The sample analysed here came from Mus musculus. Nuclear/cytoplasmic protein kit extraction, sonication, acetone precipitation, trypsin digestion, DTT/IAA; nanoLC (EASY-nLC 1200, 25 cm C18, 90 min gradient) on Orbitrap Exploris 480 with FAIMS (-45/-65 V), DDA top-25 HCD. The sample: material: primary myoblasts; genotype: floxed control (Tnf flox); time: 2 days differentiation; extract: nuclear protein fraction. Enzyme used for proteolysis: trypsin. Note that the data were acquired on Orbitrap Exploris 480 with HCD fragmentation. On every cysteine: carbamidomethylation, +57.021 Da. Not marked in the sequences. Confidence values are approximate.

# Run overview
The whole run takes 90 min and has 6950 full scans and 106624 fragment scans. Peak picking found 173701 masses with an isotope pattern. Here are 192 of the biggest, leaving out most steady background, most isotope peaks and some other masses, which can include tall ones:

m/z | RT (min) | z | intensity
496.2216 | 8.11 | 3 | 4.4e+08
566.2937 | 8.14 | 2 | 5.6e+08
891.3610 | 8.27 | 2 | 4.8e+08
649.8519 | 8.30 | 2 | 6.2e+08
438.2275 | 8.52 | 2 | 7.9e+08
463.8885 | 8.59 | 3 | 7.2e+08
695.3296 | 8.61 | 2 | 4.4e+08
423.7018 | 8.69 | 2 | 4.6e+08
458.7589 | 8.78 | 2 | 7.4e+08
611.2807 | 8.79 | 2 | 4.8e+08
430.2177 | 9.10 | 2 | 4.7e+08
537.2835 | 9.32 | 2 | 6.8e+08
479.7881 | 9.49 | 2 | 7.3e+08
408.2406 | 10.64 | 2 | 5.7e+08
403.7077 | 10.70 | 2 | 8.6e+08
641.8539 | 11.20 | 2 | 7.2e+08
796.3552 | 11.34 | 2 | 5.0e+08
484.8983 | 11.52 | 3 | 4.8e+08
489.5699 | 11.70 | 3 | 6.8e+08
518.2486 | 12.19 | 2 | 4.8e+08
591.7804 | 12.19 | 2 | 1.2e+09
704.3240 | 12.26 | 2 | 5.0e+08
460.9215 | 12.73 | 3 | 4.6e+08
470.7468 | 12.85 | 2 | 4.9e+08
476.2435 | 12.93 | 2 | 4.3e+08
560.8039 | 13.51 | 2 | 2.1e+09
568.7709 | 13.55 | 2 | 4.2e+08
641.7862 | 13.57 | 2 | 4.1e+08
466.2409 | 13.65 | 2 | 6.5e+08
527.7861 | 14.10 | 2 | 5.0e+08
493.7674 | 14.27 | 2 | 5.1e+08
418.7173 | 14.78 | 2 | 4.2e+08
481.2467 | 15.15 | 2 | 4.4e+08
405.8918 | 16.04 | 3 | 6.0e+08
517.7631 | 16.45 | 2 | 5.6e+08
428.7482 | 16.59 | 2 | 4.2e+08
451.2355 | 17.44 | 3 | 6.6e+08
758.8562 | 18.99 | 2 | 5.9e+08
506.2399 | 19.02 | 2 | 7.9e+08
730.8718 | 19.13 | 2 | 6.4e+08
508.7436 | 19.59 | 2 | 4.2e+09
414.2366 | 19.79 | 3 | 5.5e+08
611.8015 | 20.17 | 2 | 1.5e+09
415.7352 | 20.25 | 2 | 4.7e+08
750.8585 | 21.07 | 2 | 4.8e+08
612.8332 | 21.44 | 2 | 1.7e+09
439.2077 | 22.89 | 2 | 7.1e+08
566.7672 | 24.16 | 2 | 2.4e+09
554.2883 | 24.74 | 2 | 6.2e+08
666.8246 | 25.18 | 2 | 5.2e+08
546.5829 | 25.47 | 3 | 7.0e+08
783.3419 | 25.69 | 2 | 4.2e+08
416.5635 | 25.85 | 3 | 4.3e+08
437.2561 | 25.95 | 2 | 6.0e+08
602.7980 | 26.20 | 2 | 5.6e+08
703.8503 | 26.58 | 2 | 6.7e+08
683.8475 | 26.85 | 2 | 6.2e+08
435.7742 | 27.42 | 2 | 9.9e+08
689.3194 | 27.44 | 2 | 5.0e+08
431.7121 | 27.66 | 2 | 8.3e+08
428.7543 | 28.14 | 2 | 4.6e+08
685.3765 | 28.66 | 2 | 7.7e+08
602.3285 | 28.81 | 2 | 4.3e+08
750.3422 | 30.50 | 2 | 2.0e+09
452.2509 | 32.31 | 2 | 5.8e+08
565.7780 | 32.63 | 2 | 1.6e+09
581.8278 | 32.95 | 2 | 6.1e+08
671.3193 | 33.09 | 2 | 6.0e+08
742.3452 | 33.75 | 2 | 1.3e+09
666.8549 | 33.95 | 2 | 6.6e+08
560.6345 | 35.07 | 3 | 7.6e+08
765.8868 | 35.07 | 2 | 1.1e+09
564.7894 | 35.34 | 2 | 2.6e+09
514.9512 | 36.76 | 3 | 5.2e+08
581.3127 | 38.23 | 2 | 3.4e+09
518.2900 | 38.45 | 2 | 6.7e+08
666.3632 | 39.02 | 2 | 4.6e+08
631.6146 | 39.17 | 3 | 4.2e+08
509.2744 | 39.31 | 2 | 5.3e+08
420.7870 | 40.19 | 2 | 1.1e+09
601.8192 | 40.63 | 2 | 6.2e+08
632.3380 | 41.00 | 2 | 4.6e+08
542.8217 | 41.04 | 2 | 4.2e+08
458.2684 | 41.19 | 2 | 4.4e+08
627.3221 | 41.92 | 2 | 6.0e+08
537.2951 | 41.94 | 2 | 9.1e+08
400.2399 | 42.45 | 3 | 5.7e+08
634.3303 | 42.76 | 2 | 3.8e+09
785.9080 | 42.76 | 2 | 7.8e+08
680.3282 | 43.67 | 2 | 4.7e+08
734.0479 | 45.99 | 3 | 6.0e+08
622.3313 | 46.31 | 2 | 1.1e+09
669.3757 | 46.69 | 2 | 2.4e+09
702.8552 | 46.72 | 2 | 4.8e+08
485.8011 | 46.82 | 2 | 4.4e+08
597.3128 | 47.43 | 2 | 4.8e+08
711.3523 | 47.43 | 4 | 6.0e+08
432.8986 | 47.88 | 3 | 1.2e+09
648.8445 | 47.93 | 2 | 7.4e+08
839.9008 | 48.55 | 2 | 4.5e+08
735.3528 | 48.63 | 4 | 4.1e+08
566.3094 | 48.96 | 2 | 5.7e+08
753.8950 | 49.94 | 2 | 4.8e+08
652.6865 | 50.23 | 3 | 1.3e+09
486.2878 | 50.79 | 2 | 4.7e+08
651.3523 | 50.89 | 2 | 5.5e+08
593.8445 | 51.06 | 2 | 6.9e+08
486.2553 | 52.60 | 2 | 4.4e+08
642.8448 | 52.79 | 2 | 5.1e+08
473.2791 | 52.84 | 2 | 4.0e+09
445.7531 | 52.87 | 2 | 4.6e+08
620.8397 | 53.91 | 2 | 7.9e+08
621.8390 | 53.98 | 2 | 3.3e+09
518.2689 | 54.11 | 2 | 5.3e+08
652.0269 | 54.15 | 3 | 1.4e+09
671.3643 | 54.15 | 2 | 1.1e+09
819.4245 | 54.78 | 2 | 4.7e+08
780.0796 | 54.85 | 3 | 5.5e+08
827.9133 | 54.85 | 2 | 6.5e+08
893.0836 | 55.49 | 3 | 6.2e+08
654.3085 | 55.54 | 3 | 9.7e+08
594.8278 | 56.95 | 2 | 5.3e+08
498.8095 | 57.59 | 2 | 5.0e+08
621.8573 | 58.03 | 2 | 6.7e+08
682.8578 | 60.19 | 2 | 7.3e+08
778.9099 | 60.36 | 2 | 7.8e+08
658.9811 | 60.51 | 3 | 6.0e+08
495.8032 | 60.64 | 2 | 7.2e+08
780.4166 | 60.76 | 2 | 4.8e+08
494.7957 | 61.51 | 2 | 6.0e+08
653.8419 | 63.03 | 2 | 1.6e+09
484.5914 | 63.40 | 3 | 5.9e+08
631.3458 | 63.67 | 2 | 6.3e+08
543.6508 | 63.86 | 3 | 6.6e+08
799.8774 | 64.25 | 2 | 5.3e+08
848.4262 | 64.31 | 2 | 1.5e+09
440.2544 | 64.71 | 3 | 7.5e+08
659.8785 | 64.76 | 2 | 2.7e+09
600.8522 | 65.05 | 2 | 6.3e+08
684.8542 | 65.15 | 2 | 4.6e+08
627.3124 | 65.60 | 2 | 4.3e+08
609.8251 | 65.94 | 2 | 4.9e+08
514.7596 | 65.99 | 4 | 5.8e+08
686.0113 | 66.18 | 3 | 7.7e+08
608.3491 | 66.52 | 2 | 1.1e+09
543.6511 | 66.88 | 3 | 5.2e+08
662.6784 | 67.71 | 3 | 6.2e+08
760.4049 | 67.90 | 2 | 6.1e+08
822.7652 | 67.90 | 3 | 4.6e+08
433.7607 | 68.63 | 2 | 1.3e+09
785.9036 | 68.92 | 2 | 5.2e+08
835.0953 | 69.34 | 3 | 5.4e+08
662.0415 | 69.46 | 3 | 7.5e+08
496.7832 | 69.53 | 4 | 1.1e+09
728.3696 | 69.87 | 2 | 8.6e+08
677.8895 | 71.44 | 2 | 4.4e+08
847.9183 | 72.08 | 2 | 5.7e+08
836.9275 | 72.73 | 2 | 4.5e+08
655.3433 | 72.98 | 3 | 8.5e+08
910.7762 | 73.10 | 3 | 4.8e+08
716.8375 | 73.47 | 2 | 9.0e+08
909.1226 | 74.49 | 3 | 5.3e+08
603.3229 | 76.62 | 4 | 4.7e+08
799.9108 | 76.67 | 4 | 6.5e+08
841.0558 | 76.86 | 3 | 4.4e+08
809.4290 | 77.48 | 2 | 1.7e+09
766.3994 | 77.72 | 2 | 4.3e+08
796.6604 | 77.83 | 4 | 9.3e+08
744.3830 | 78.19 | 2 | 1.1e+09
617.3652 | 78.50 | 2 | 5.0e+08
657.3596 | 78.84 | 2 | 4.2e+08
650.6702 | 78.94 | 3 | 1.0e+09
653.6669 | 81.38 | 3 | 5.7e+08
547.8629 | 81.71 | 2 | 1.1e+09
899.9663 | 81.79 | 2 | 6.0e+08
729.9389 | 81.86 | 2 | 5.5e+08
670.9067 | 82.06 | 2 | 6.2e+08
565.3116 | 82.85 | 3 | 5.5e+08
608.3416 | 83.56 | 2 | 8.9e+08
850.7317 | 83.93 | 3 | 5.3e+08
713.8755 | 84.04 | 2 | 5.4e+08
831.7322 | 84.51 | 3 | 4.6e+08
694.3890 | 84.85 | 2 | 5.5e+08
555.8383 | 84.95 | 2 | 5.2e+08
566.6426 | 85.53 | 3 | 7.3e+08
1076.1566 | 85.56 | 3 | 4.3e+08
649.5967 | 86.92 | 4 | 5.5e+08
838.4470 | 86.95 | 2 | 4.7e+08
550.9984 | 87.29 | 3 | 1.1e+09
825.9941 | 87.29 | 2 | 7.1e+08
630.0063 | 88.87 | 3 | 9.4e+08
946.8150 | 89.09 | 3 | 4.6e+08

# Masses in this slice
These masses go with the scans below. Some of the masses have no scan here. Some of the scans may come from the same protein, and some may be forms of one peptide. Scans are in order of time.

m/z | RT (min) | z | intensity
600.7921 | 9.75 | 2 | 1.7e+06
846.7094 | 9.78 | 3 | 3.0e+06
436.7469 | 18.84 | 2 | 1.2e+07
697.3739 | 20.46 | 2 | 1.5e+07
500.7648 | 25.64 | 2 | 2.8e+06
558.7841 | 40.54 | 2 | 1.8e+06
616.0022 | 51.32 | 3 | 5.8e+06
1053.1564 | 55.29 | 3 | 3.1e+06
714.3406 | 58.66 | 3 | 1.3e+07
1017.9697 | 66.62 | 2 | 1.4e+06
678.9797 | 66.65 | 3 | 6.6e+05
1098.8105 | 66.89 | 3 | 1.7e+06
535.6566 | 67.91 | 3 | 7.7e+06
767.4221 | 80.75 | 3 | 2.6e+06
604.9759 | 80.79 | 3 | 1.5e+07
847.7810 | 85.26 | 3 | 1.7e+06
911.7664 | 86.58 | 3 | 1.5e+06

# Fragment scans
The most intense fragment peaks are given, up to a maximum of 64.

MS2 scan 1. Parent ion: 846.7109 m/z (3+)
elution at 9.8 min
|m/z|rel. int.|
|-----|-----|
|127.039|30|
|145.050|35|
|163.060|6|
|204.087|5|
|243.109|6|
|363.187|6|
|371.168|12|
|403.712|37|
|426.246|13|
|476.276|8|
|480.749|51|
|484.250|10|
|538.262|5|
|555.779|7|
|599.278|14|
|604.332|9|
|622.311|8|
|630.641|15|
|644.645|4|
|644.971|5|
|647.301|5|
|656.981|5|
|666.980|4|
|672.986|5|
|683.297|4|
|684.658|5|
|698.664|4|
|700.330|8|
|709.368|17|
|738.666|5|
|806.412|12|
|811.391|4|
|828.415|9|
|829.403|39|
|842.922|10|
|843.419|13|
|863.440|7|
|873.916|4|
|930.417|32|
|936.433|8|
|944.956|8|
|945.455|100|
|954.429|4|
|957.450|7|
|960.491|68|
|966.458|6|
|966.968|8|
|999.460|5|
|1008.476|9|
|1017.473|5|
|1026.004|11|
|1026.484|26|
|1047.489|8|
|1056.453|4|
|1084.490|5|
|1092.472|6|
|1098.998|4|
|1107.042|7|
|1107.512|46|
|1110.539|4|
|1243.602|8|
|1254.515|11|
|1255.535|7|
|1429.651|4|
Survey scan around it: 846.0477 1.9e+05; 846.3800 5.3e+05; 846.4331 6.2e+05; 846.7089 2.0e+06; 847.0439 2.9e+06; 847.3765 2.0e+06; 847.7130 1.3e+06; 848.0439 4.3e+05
Matches: none found

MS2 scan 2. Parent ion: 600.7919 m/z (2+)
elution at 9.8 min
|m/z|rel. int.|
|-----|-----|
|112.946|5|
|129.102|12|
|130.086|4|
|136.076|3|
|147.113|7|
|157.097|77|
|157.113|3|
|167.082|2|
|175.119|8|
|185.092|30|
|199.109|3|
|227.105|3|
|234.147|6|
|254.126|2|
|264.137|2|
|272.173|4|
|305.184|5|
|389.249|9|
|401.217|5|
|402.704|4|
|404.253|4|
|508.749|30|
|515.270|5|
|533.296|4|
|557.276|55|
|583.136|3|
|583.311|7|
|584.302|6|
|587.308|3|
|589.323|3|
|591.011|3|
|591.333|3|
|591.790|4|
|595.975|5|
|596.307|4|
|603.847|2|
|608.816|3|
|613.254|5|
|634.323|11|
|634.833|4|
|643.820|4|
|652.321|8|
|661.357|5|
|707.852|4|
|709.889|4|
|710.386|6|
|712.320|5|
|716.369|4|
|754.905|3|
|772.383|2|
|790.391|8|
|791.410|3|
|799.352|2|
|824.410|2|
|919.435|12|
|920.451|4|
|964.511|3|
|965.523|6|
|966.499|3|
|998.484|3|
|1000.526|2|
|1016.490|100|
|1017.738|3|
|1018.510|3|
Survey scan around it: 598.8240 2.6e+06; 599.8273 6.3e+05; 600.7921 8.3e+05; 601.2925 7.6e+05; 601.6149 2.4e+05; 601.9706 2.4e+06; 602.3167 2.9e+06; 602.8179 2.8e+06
Matches: {"SPPEEQEVSAK": "almost certain, 99%"}
Source protein: Calcium-independent phospholipase A2-gamma (Pnpla8, Q8K1N1)
Annotation:
y1 147.113
y3 305.184
y4 404.253
y5 533.296
y6 661.357
y7 790.391
y8 919.435
y9 1016.490
y9^2+ 508.749
y10^2+ 557.276
b2 185.092
y1-H2O 129.102
y1-NH3 130.086
y7-H2O 772.383
y9-H2O 998.484
b2-H2O 167.082
b3-H2O 264.137
a2 157.097
precursor-H2O^2+ 591.790
internal PE-CO 199.109
internal PE 227.105
internal PEEQEV 712.320

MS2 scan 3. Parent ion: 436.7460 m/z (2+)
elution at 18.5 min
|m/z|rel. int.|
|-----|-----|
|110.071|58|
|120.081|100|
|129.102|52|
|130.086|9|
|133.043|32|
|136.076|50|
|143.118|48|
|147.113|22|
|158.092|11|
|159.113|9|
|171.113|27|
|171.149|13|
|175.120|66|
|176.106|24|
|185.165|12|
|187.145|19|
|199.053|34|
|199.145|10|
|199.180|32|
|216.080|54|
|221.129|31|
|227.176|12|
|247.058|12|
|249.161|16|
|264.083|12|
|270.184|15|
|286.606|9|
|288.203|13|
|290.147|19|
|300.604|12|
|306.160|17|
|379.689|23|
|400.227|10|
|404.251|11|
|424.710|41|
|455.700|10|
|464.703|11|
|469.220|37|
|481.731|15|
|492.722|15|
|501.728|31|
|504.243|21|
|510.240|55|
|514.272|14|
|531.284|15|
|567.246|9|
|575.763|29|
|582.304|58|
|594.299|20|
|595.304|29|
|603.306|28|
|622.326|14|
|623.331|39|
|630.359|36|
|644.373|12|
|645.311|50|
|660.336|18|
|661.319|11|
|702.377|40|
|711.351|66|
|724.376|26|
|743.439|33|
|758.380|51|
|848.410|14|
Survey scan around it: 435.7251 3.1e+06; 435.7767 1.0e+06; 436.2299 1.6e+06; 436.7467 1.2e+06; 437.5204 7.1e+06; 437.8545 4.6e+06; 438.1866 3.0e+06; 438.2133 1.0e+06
Matches: {"AVVVVDDR": "more likely than not, 75%"}
Source protein: Paraspeckle component 1 (Pspc1, Q8R326), if the peptide is right
Annotation:
y1 175.120
y2 290.147
y4 504.243
y5 603.306
y6 702.377
b2 171.113
b3 270.184
y1-NH3 158.092
a2 143.118

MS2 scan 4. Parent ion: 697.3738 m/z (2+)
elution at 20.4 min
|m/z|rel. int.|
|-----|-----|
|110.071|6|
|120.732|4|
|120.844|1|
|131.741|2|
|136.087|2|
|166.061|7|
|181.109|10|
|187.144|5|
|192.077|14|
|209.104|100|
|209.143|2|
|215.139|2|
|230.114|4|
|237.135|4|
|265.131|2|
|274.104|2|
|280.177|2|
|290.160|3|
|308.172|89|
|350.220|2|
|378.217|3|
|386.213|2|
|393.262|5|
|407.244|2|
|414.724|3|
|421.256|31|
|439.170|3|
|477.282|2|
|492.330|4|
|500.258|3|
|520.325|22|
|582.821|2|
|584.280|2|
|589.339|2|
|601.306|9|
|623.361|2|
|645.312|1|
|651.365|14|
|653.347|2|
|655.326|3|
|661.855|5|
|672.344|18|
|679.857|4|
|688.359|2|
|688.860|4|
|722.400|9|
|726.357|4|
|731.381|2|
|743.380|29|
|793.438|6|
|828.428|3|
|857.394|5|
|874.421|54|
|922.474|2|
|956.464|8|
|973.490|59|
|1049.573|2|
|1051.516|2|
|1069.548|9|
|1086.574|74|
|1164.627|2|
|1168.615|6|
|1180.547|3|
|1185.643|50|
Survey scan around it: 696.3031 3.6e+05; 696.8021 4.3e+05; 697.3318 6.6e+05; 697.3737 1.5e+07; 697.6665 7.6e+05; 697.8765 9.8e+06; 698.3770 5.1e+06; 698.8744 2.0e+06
Matches: unassigned

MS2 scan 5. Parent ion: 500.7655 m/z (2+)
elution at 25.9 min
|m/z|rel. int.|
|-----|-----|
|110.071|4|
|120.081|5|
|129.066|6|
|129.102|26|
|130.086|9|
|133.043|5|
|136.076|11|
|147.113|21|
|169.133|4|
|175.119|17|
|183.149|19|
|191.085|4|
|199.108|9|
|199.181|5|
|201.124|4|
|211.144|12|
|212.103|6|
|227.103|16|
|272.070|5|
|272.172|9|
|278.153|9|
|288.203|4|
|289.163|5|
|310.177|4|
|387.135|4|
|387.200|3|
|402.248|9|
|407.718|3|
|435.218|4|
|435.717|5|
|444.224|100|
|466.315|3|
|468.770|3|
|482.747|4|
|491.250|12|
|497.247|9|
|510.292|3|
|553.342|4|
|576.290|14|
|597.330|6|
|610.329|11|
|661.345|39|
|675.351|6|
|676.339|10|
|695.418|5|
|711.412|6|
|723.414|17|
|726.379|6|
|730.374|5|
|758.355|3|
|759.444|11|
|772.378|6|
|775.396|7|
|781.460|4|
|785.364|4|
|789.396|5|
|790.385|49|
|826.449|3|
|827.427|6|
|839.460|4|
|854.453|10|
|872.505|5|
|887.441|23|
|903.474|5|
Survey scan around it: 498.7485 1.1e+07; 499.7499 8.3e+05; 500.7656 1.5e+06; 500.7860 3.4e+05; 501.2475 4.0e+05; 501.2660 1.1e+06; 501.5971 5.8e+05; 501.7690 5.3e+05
Matches: {"LPECVINR": "almost certain, 99%"}
Source protein: Rho GTPase-activating protein 10 (Arhgap10, Q6Y5D8)
Annotation:
y1 175.119
y2 289.163
y3 402.248
y5 661.345
y6 790.385
y7 887.441
y7^2+ 444.224
b2 211.144
y6-H2O 772.378
y7-H2O^2+ 435.218
y7-NH3^2+ 435.717
a2 183.149
internal PE-CO 199.108
internal PE 227.103
internal PEC 387.135
Imm-C(cam) 133.043

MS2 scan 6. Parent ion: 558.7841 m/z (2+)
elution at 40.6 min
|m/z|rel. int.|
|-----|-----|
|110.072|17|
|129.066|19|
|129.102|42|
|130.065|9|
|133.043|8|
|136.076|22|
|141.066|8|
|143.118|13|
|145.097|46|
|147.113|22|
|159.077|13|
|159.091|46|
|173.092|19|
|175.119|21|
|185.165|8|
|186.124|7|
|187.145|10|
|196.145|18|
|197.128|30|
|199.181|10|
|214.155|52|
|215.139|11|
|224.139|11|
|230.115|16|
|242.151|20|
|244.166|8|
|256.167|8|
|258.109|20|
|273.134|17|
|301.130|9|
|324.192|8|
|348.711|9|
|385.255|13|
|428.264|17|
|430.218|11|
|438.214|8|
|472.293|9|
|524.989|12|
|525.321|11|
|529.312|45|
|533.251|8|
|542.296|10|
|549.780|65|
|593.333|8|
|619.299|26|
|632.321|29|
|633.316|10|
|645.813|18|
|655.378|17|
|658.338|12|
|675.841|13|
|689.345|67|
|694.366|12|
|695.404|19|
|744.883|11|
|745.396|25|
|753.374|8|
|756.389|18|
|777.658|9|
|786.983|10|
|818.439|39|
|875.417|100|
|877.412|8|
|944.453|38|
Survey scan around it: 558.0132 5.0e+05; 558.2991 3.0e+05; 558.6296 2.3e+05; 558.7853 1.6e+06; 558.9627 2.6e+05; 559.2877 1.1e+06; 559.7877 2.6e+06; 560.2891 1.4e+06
Matches: {"QIWCGSPIR": "almost certain, 99%"}
Source protein: Ribosomal oxygenase 2 (Riox2, Q8CD15)
Annotation:
y1 175.119
y3 385.255
y4 472.293
y5 529.312
y6 689.345
y7 875.417
y7^2+ 438.214
b2 242.151
b2-H2O 224.139
a2 214.155
precursor-H2O^2+ 549.780
Imm-C(cam) 133.043
Imm-W 159.091

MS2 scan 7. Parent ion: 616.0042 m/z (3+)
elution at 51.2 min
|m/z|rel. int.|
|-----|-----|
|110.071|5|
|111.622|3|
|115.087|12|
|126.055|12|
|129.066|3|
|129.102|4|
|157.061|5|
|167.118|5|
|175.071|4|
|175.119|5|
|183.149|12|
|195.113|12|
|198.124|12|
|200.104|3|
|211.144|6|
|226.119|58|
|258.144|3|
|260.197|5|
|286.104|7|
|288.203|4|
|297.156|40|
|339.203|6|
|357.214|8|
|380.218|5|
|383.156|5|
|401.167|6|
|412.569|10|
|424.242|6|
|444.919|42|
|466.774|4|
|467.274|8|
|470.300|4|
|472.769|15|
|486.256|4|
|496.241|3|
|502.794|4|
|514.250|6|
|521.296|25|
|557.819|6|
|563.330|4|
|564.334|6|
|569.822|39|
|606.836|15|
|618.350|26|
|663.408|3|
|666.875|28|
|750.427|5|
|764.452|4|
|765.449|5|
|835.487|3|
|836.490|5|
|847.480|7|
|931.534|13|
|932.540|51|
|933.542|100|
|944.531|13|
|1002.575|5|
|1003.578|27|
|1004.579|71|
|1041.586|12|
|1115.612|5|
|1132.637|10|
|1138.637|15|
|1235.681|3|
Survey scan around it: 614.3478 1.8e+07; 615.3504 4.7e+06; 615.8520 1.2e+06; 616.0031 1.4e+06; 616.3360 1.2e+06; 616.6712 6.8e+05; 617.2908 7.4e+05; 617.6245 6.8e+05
Matches: {"SSEPLPPPPPPPHVELR": "almost certain, 99%"}
Source protein: Ras-interacting protein 1 (Rasip1, Q3U0S6)
Annotation:
y1 175.119
y2 288.203
y6 750.427
y7 847.480
y7^2+ 424.242
y8 944.531
y8^2+ 472.769
y9 1041.586
y9^2+ 521.296
y10 1138.637
y10^2+ 569.822
y11 1235.681
y11^2+ 618.350
y12^2+ 666.875
b2 175.071
b4 401.167
b5 514.250
b2-H2O 157.061
b3-H2O 286.104
b4-H2O 383.156
b5-H2O 496.241
a5 486.256
Imm-H 110.071

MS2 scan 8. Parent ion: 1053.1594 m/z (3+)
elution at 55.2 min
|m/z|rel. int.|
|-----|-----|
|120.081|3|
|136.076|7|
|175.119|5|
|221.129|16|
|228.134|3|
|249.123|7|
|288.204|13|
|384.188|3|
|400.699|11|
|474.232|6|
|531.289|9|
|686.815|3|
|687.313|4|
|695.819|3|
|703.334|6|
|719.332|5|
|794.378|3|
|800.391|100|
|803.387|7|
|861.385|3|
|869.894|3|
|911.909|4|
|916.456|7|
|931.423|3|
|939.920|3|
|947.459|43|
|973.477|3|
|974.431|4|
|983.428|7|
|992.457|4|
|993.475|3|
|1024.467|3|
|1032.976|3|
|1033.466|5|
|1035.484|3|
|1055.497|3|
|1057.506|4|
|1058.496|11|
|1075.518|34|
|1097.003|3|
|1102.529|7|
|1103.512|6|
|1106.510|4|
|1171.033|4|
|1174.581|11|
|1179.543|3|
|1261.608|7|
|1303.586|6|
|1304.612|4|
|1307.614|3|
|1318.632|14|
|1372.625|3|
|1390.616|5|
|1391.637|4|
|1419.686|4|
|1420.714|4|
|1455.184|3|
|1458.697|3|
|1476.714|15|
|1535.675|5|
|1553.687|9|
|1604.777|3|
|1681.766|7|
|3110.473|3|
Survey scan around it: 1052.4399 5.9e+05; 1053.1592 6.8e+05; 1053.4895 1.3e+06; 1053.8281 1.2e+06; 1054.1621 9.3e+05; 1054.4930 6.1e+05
Matches: {"TFSGSVSHLGESNSYQGTGSVQFPGDQDLR": "almost certain, 99%"}
Source protein: Cyclin-dependent kinase 12 (Cdk12, Q14AX6)
Annotation:
y1 175.119
y2 288.204
y4 531.289
y6 703.334
y7 800.391
y7^2+ 400.699
y8 947.459
y8^2+ 474.232
y9 1075.518
y10 1174.581
y11 1261.608
y12 1318.632
y13 1419.686
y14 1476.714
y15 1604.777
y28^2+ 1455.184
b2 249.123
b9 916.456
b10 973.477
b11 1102.529
b13 1303.586
b14 1390.616
b14^2+ 695.819
b15 1553.687
b16 1681.766
b17^2+ 869.894
b20^2+ 992.457
b23^2+ 1179.543
y9-H2O 1057.506
y9-NH3 1058.496
y14-H2O 1458.697
y15-NH3^2+ 794.378
b14-H2O 1372.625
b14-H2O^2+ 686.815
b14-NH3^2+ 687.313
b15-H2O 1535.675
b17-NH3^2+ 861.385
b18-NH3^2+ 911.909
b19-H2O^2+ 939.920
b20-H2O^2+ 983.428
b21-H2O^2+ 1032.976
b21-NH3^2+ 1033.466
b22-H2O^2+ 1097.003
b23-NH3^2+ 1171.033
a2 221.129
internal VQ 228.134
Imm-F 120.081
Imm-Y 136.076

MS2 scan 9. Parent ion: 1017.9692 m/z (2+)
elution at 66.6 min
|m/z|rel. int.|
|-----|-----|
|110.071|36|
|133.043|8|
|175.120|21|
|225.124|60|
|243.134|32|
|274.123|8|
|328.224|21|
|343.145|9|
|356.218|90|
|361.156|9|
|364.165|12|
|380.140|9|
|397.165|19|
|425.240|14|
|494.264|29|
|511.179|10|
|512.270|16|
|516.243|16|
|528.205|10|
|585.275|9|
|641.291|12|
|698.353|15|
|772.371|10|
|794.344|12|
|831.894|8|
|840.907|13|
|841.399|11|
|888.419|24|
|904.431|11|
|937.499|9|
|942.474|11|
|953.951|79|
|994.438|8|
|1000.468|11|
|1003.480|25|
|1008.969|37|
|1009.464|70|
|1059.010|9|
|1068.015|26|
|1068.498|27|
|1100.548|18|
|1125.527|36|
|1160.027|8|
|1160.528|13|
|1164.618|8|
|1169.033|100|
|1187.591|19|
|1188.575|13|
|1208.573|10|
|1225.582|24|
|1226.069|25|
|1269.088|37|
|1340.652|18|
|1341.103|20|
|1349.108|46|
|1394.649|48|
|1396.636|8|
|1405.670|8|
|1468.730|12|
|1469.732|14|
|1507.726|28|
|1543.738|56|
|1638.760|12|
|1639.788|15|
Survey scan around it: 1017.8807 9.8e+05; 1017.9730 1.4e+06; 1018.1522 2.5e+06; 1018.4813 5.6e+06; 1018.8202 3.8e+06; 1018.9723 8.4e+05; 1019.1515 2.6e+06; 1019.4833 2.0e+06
Matches: {"QMHMIGEEEESEIFGLR": "highly likely, 90%"}
Source protein: Ribosomal oxygenase 2 (Riox2, Q8CD15)
Annotation:
y1 175.120
y10 1208.573
y12 1394.649
y13 1507.726
y14 1638.760
y15^2+ 888.419
y16^2+ 953.951
b3 397.165
b4 528.205
b5 641.291
b3-NH3 380.140
b4-NH3 511.179
precursor-H2O^2+ 1008.969
precursor-NH3^2+ 1009.464
Imm-H 110.071

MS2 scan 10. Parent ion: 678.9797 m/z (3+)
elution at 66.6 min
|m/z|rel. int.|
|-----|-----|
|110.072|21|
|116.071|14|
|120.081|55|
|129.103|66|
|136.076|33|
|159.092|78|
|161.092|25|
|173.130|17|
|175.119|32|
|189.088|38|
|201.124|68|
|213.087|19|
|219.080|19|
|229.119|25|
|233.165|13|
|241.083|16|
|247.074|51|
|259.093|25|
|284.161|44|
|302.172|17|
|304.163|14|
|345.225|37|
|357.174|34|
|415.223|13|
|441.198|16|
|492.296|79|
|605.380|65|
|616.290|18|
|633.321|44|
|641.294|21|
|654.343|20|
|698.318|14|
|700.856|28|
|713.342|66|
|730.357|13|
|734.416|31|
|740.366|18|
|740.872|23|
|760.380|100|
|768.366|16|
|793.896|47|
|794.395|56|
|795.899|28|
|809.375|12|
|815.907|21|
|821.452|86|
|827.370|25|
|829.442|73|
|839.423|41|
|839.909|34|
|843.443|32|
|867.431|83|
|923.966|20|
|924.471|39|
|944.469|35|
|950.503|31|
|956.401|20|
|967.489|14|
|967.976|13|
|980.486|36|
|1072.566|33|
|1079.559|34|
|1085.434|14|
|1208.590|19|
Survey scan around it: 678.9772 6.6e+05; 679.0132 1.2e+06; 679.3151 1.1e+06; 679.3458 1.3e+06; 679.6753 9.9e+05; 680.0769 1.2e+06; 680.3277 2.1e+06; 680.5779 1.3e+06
The same neutral mass as scan 9, in a different charge state and at about the same time. The peaks in common include scan 9's b5, y1 and y10.
Matches: {"QMHMIGEEEESEIFGLR": "almost certain, 99%"}
Source protein: Ribosomal oxygenase 2 (Riox2, Q8CD15)
Annotation:
y1 175.119
y3 345.225
y4 492.296
y5 605.380
y6 734.416
y7 821.452
y8 950.503
y9 1079.559
y10 1208.590
b5 641.294
b6 698.318
b7 827.370
b8 956.401
b9 1085.434
Imm-H 110.072
Imm-F 120.081
Apparently also in the isolation window: TSIFWNDVKDPVSIEER [z=3] - b2 189.088, b3 302.172, y2 304.163, y5 633.321, y7 829.442, y8 944.469, y9 1072.566

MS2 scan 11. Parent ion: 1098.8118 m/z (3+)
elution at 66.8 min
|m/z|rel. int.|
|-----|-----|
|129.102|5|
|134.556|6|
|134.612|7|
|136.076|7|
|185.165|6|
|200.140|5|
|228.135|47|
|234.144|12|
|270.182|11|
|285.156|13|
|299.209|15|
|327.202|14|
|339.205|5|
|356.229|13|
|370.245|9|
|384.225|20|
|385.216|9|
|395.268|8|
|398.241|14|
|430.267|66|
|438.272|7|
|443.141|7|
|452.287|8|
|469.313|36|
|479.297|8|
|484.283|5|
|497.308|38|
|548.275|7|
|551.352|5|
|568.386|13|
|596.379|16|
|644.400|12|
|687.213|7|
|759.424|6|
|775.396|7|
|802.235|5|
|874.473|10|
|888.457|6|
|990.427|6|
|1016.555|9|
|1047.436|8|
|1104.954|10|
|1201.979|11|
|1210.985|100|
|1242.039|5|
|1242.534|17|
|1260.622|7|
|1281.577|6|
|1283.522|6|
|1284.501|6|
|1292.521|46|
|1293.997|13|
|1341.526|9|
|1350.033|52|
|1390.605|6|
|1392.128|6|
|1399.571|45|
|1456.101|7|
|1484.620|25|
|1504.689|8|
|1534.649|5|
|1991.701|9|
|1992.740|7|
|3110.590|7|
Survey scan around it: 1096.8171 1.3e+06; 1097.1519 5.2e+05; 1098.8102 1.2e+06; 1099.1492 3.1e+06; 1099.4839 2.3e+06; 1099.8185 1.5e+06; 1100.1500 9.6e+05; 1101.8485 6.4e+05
Matches: {"GGLVGLVDYPDDDEDDDEDEDKEDTLPVSK": "almost certain, 99%"}
Source protein: Serine/threonine-protein phosphatase 4 regulatory subunit 3A (Ppp4r3a, Q6P2K6)
Annotation:
y2 234.144
y4 430.267
y6 644.400
y7 759.424
y8 888.457
y9 1016.555
y11 1260.622
y13 1504.689
y18^2+ 1047.436
y19^2+ 1104.954
y21^2+ 1210.985
y22^2+ 1292.521
y23^2+ 1350.033
y24^2+ 1399.571
y25^2+ 1456.101
y26^2+ 1484.620
b3 228.135
b4 327.202
b5 384.225
b6 497.308
b7 596.379
b9 874.473
y1-H2O 129.102
y21-H2O^2+ 1201.979
y22-H2O^2+ 1283.522
y23-NH3^2+ 1341.526
b6-H2O 479.297
a3 200.140
a4 299.209
a5 356.229
a6 469.313
a7 568.386
internal GLV 270.182
internal PDDD 443.141
internal PDDDED 687.213
Imm-Y 136.076

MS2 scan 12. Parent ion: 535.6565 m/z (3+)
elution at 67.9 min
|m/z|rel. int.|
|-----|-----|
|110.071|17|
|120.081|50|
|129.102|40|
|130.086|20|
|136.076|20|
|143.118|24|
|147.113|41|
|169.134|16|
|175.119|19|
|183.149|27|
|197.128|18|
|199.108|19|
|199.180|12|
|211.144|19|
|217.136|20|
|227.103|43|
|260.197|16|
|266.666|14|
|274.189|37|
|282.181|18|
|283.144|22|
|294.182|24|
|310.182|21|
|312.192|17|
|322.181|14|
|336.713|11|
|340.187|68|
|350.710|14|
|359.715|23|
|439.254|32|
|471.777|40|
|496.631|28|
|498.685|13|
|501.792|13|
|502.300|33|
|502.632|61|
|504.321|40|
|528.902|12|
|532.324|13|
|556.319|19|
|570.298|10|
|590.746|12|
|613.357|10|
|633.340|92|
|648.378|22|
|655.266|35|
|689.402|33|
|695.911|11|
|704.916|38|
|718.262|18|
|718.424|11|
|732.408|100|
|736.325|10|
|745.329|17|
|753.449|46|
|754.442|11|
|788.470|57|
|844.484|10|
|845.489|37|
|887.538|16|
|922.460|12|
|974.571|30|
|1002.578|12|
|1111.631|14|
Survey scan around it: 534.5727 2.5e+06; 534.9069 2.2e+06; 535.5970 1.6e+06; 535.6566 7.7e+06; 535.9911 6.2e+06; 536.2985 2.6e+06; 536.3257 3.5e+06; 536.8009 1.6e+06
Matches: {"VPLALHSVVGQPFLK": "almost certain, 99%"}
Source protein: Cyclin-dependent kinase 12 (Cdk12, Q14AX6)
Annotation:
y1 147.113
y2 260.197
y4 504.321
y6 689.402
y7 788.470
y8 887.538
y9 974.571
y10 1111.631
y10^2+ 556.319
y12^2+ 648.378
y13^2+ 704.916
y14^2+ 753.449
y14^3+ 502.632
b2 197.128
b7 718.424
b7^2+ 359.715
y1-H2O 129.102
y1-NH3 130.086
y13-H2O^2+ 695.911
b7-H2O^2+ 350.710
a2 169.134
internal PLA 282.181
internal PLALH 532.324
Imm-H 110.071
Imm-F 120.081

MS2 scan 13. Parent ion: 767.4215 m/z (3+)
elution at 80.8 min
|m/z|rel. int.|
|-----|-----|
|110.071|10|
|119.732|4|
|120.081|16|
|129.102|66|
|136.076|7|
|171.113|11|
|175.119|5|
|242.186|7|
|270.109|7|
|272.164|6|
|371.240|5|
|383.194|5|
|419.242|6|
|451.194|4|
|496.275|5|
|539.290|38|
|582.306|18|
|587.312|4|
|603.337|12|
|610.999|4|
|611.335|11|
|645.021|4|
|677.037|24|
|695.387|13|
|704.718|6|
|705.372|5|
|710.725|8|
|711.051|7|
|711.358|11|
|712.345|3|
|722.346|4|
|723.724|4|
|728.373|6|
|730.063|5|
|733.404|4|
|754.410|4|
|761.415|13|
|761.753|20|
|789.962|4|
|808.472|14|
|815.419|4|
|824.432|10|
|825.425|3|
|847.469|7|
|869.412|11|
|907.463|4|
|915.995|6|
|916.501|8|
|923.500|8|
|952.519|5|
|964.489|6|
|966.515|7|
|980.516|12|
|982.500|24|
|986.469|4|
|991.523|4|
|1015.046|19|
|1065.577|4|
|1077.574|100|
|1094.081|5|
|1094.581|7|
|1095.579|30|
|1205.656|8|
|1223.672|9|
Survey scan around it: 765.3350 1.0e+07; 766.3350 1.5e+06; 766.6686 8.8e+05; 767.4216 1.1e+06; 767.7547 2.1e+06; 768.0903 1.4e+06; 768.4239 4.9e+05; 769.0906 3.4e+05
Matches: {"IGTPTHDFLLKPGDLLYFPR": "almost certain, 99%"}
Source protein: Ribosomal oxygenase 2 (Riox2, Q8CD15)
Annotation:
y1 175.119
y3 419.242
y4 582.306
y5 695.387
y6 808.472
y7 923.500
y8 980.516
y9 1077.574
y9^2+ 539.290
y10 1205.656
y10^2+ 603.337
y13^2+ 789.962
y14^2+ 847.469
y15^2+ 915.995
y16^2+ 966.515
y17^3+ 677.037
y18^2+ 1065.577
y19^2+ 1094.081
b2 171.113
b3 272.164
b7 722.346
b8 869.412
b9 982.500
b10 1095.579
b11 1223.672
b18^2+ 1015.046
b9-H2O 964.489
precursor-H2O^3+ 761.415
precursor-NH3^3+ 761.753
internal LK 242.186
internal PGD 270.109
internal PGDL 383.194
internal PTHD 451.194
internal PGDLL 496.275
Imm-H 110.071
Imm-F 120.081
Imm-Y 136.076
y15^2+ isotope 916.501
y19^2+ isotope 1094.581

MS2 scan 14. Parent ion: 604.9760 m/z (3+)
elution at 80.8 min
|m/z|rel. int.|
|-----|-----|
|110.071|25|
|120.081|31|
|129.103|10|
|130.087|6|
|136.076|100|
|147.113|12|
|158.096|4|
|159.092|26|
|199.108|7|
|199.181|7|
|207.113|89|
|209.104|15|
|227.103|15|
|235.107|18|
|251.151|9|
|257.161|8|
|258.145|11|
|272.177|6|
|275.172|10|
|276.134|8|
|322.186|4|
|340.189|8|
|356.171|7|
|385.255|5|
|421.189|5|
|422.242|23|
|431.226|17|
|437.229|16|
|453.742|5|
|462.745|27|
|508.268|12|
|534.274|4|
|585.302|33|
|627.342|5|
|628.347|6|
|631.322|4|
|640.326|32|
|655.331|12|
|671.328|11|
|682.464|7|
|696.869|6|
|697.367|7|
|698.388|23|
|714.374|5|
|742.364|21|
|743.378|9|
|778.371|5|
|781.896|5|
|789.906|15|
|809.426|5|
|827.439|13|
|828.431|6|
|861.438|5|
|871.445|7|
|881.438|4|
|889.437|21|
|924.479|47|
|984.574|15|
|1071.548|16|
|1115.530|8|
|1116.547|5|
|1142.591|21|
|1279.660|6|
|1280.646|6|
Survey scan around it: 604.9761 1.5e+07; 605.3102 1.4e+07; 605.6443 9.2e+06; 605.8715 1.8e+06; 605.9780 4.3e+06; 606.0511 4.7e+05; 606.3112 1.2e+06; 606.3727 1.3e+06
Matches: {"AYWLHAFPELYFQK": "almost certain, 99%"}
Source protein: Translocating chain-associated membrane protein 1 (Tram1, Q91V04)
Annotation:
y1 147.113
y2 275.172
y3 422.242
y4 585.302
y5 698.388
y6 827.439
y7 924.479
y7^2+ 462.745
y8 1071.548
y9 1142.591
y10 1279.660
y10^2+ 640.326
y11^2+ 696.869
y12^2+ 789.906
y13^2+ 871.445
b2 235.107
b3 421.189
b4 534.274
b5 671.328
b6 742.364
b7 889.437
b9 1115.530
y1-H2O 129.103
y1-NH3 130.087
y2-H2O 257.161
y2-NH3 258.145
y6-H2O 809.426
y7-H2O^2+ 453.742
y10-H2O^2+ 631.322
a2 207.113
a6 714.374
a7 861.438
internal PE-CO 199.108
internal HA 209.104
internal PE 227.103
internal LH 251.151
internal FQ 276.134
internal LHA 322.186
internal PEL 340.189
internal HAF 356.171
internal WLH 437.229
internal WLHA 508.268
Imm-H 110.071
Imm-F 120.081
Imm-Y 136.076
Imm-W 159.092
y11^2+ isotope 697.367

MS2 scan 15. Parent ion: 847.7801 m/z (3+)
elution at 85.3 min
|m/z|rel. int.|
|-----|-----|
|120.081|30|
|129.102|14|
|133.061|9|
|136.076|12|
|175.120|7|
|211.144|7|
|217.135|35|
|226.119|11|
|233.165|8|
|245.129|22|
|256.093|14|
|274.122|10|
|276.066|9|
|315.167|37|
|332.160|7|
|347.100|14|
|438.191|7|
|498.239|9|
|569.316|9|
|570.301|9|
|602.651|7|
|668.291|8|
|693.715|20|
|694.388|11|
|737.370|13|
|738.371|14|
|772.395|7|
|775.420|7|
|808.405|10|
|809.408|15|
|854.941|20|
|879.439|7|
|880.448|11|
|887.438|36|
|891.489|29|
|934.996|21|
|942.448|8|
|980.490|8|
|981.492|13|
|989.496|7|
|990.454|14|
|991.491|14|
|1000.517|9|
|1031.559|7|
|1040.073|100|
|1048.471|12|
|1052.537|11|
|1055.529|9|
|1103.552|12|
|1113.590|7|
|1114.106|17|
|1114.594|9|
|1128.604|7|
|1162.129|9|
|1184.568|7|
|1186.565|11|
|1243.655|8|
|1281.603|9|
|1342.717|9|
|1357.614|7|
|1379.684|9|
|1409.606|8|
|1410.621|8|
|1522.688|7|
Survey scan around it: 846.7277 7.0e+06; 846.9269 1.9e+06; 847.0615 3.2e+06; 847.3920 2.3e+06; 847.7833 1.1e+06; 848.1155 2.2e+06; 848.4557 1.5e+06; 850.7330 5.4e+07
Matches: {"MSPFPLSPAASIVDKLPECVINR": "almost certain, 99%"}
Source protein: Rho GTPase-activating protein 10 (Arhgap10, Q6Y5D8)
Annotation:
y1 175.120
y7 887.438
y8 1000.517
y9 1128.604
y10 1243.655
y11 1342.717
y16^2+ 891.489
y17^2+ 934.996
y19^2+ 1040.073
y20^2+ 1113.590
y21^2+ 1162.129
y19-NH3^2+ 1031.559
b10-H2O 981.492
internal SPF 332.160
Imm-F 120.081

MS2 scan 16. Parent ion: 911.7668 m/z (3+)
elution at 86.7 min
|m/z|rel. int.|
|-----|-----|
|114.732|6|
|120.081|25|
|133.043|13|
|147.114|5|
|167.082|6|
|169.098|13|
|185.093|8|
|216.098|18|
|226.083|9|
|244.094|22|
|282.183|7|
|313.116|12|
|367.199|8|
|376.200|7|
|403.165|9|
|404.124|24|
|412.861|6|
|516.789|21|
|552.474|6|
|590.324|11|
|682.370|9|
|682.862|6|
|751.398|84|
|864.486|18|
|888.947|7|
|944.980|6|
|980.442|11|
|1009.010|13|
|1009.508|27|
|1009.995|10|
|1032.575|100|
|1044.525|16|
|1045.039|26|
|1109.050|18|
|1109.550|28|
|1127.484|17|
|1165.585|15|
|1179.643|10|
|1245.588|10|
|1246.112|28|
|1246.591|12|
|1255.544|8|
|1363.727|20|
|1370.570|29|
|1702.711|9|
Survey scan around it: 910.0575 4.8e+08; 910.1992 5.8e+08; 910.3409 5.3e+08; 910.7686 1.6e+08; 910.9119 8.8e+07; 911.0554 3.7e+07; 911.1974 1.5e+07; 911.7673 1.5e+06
Matches: no reliable match

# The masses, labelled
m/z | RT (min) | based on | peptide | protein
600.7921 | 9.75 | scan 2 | SPPEEQEVSAK | Pnpla8
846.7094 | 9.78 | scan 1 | no label | -
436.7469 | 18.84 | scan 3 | AVVVVDDR (uncertain) | Pspc1, if the peptide is right
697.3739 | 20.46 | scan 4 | no label | -
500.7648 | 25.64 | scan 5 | LPECVINR | Arhgap10
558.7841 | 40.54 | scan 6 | QIWCGSPIR | Riox2
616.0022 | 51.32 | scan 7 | SSEPLPPPPPPPHVELR | Rasip1
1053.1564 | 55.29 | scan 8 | TFSGSVSHLGESNSYQGTGSVQFPGDQDLR | Cdk12
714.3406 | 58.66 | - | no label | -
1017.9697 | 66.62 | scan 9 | QMHMIGEEEESEIFGLR | Riox2
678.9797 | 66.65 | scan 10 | QMHMIGEEEESEIFGLR | Riox2
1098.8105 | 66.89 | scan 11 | GGLVGLVDYPDDDEDDDEDEDKEDTLPVSK | Ppp4r3a
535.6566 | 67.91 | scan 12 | VPLALHSVVGQPFLK | Cdk12
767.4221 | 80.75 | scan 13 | IGTPTHDFLLKPGDLLYFPR | Riox2
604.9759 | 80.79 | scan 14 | AYWLHAFPELYFQK | Tram1
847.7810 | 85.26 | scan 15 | MSPFPLSPAASIVDKLPECVINR | Arhgap10
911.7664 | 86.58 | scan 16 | no label | -

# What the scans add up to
- Scans 5 and 15: 2 peptides of Rho GTPase-activating protein 10 (Arhgap10, Q6Y5D8). These scans cover residues 709-731 of its 786 residues.
- Scans 6, 9, 10 and 13: 3 peptides of Ribosomal oxygenase 2 (Riox2, Q8CD15). These scans cover residues 217-236, 402-418 and 429-437 of its 465 residues.
- Scans 8 and 12: 2 peptides of Cyclin-dependent kinase 12 (Cdk12, Q14AX6). These scans cover residues 1371-1400 and 1404-1418 of its 1484 residues.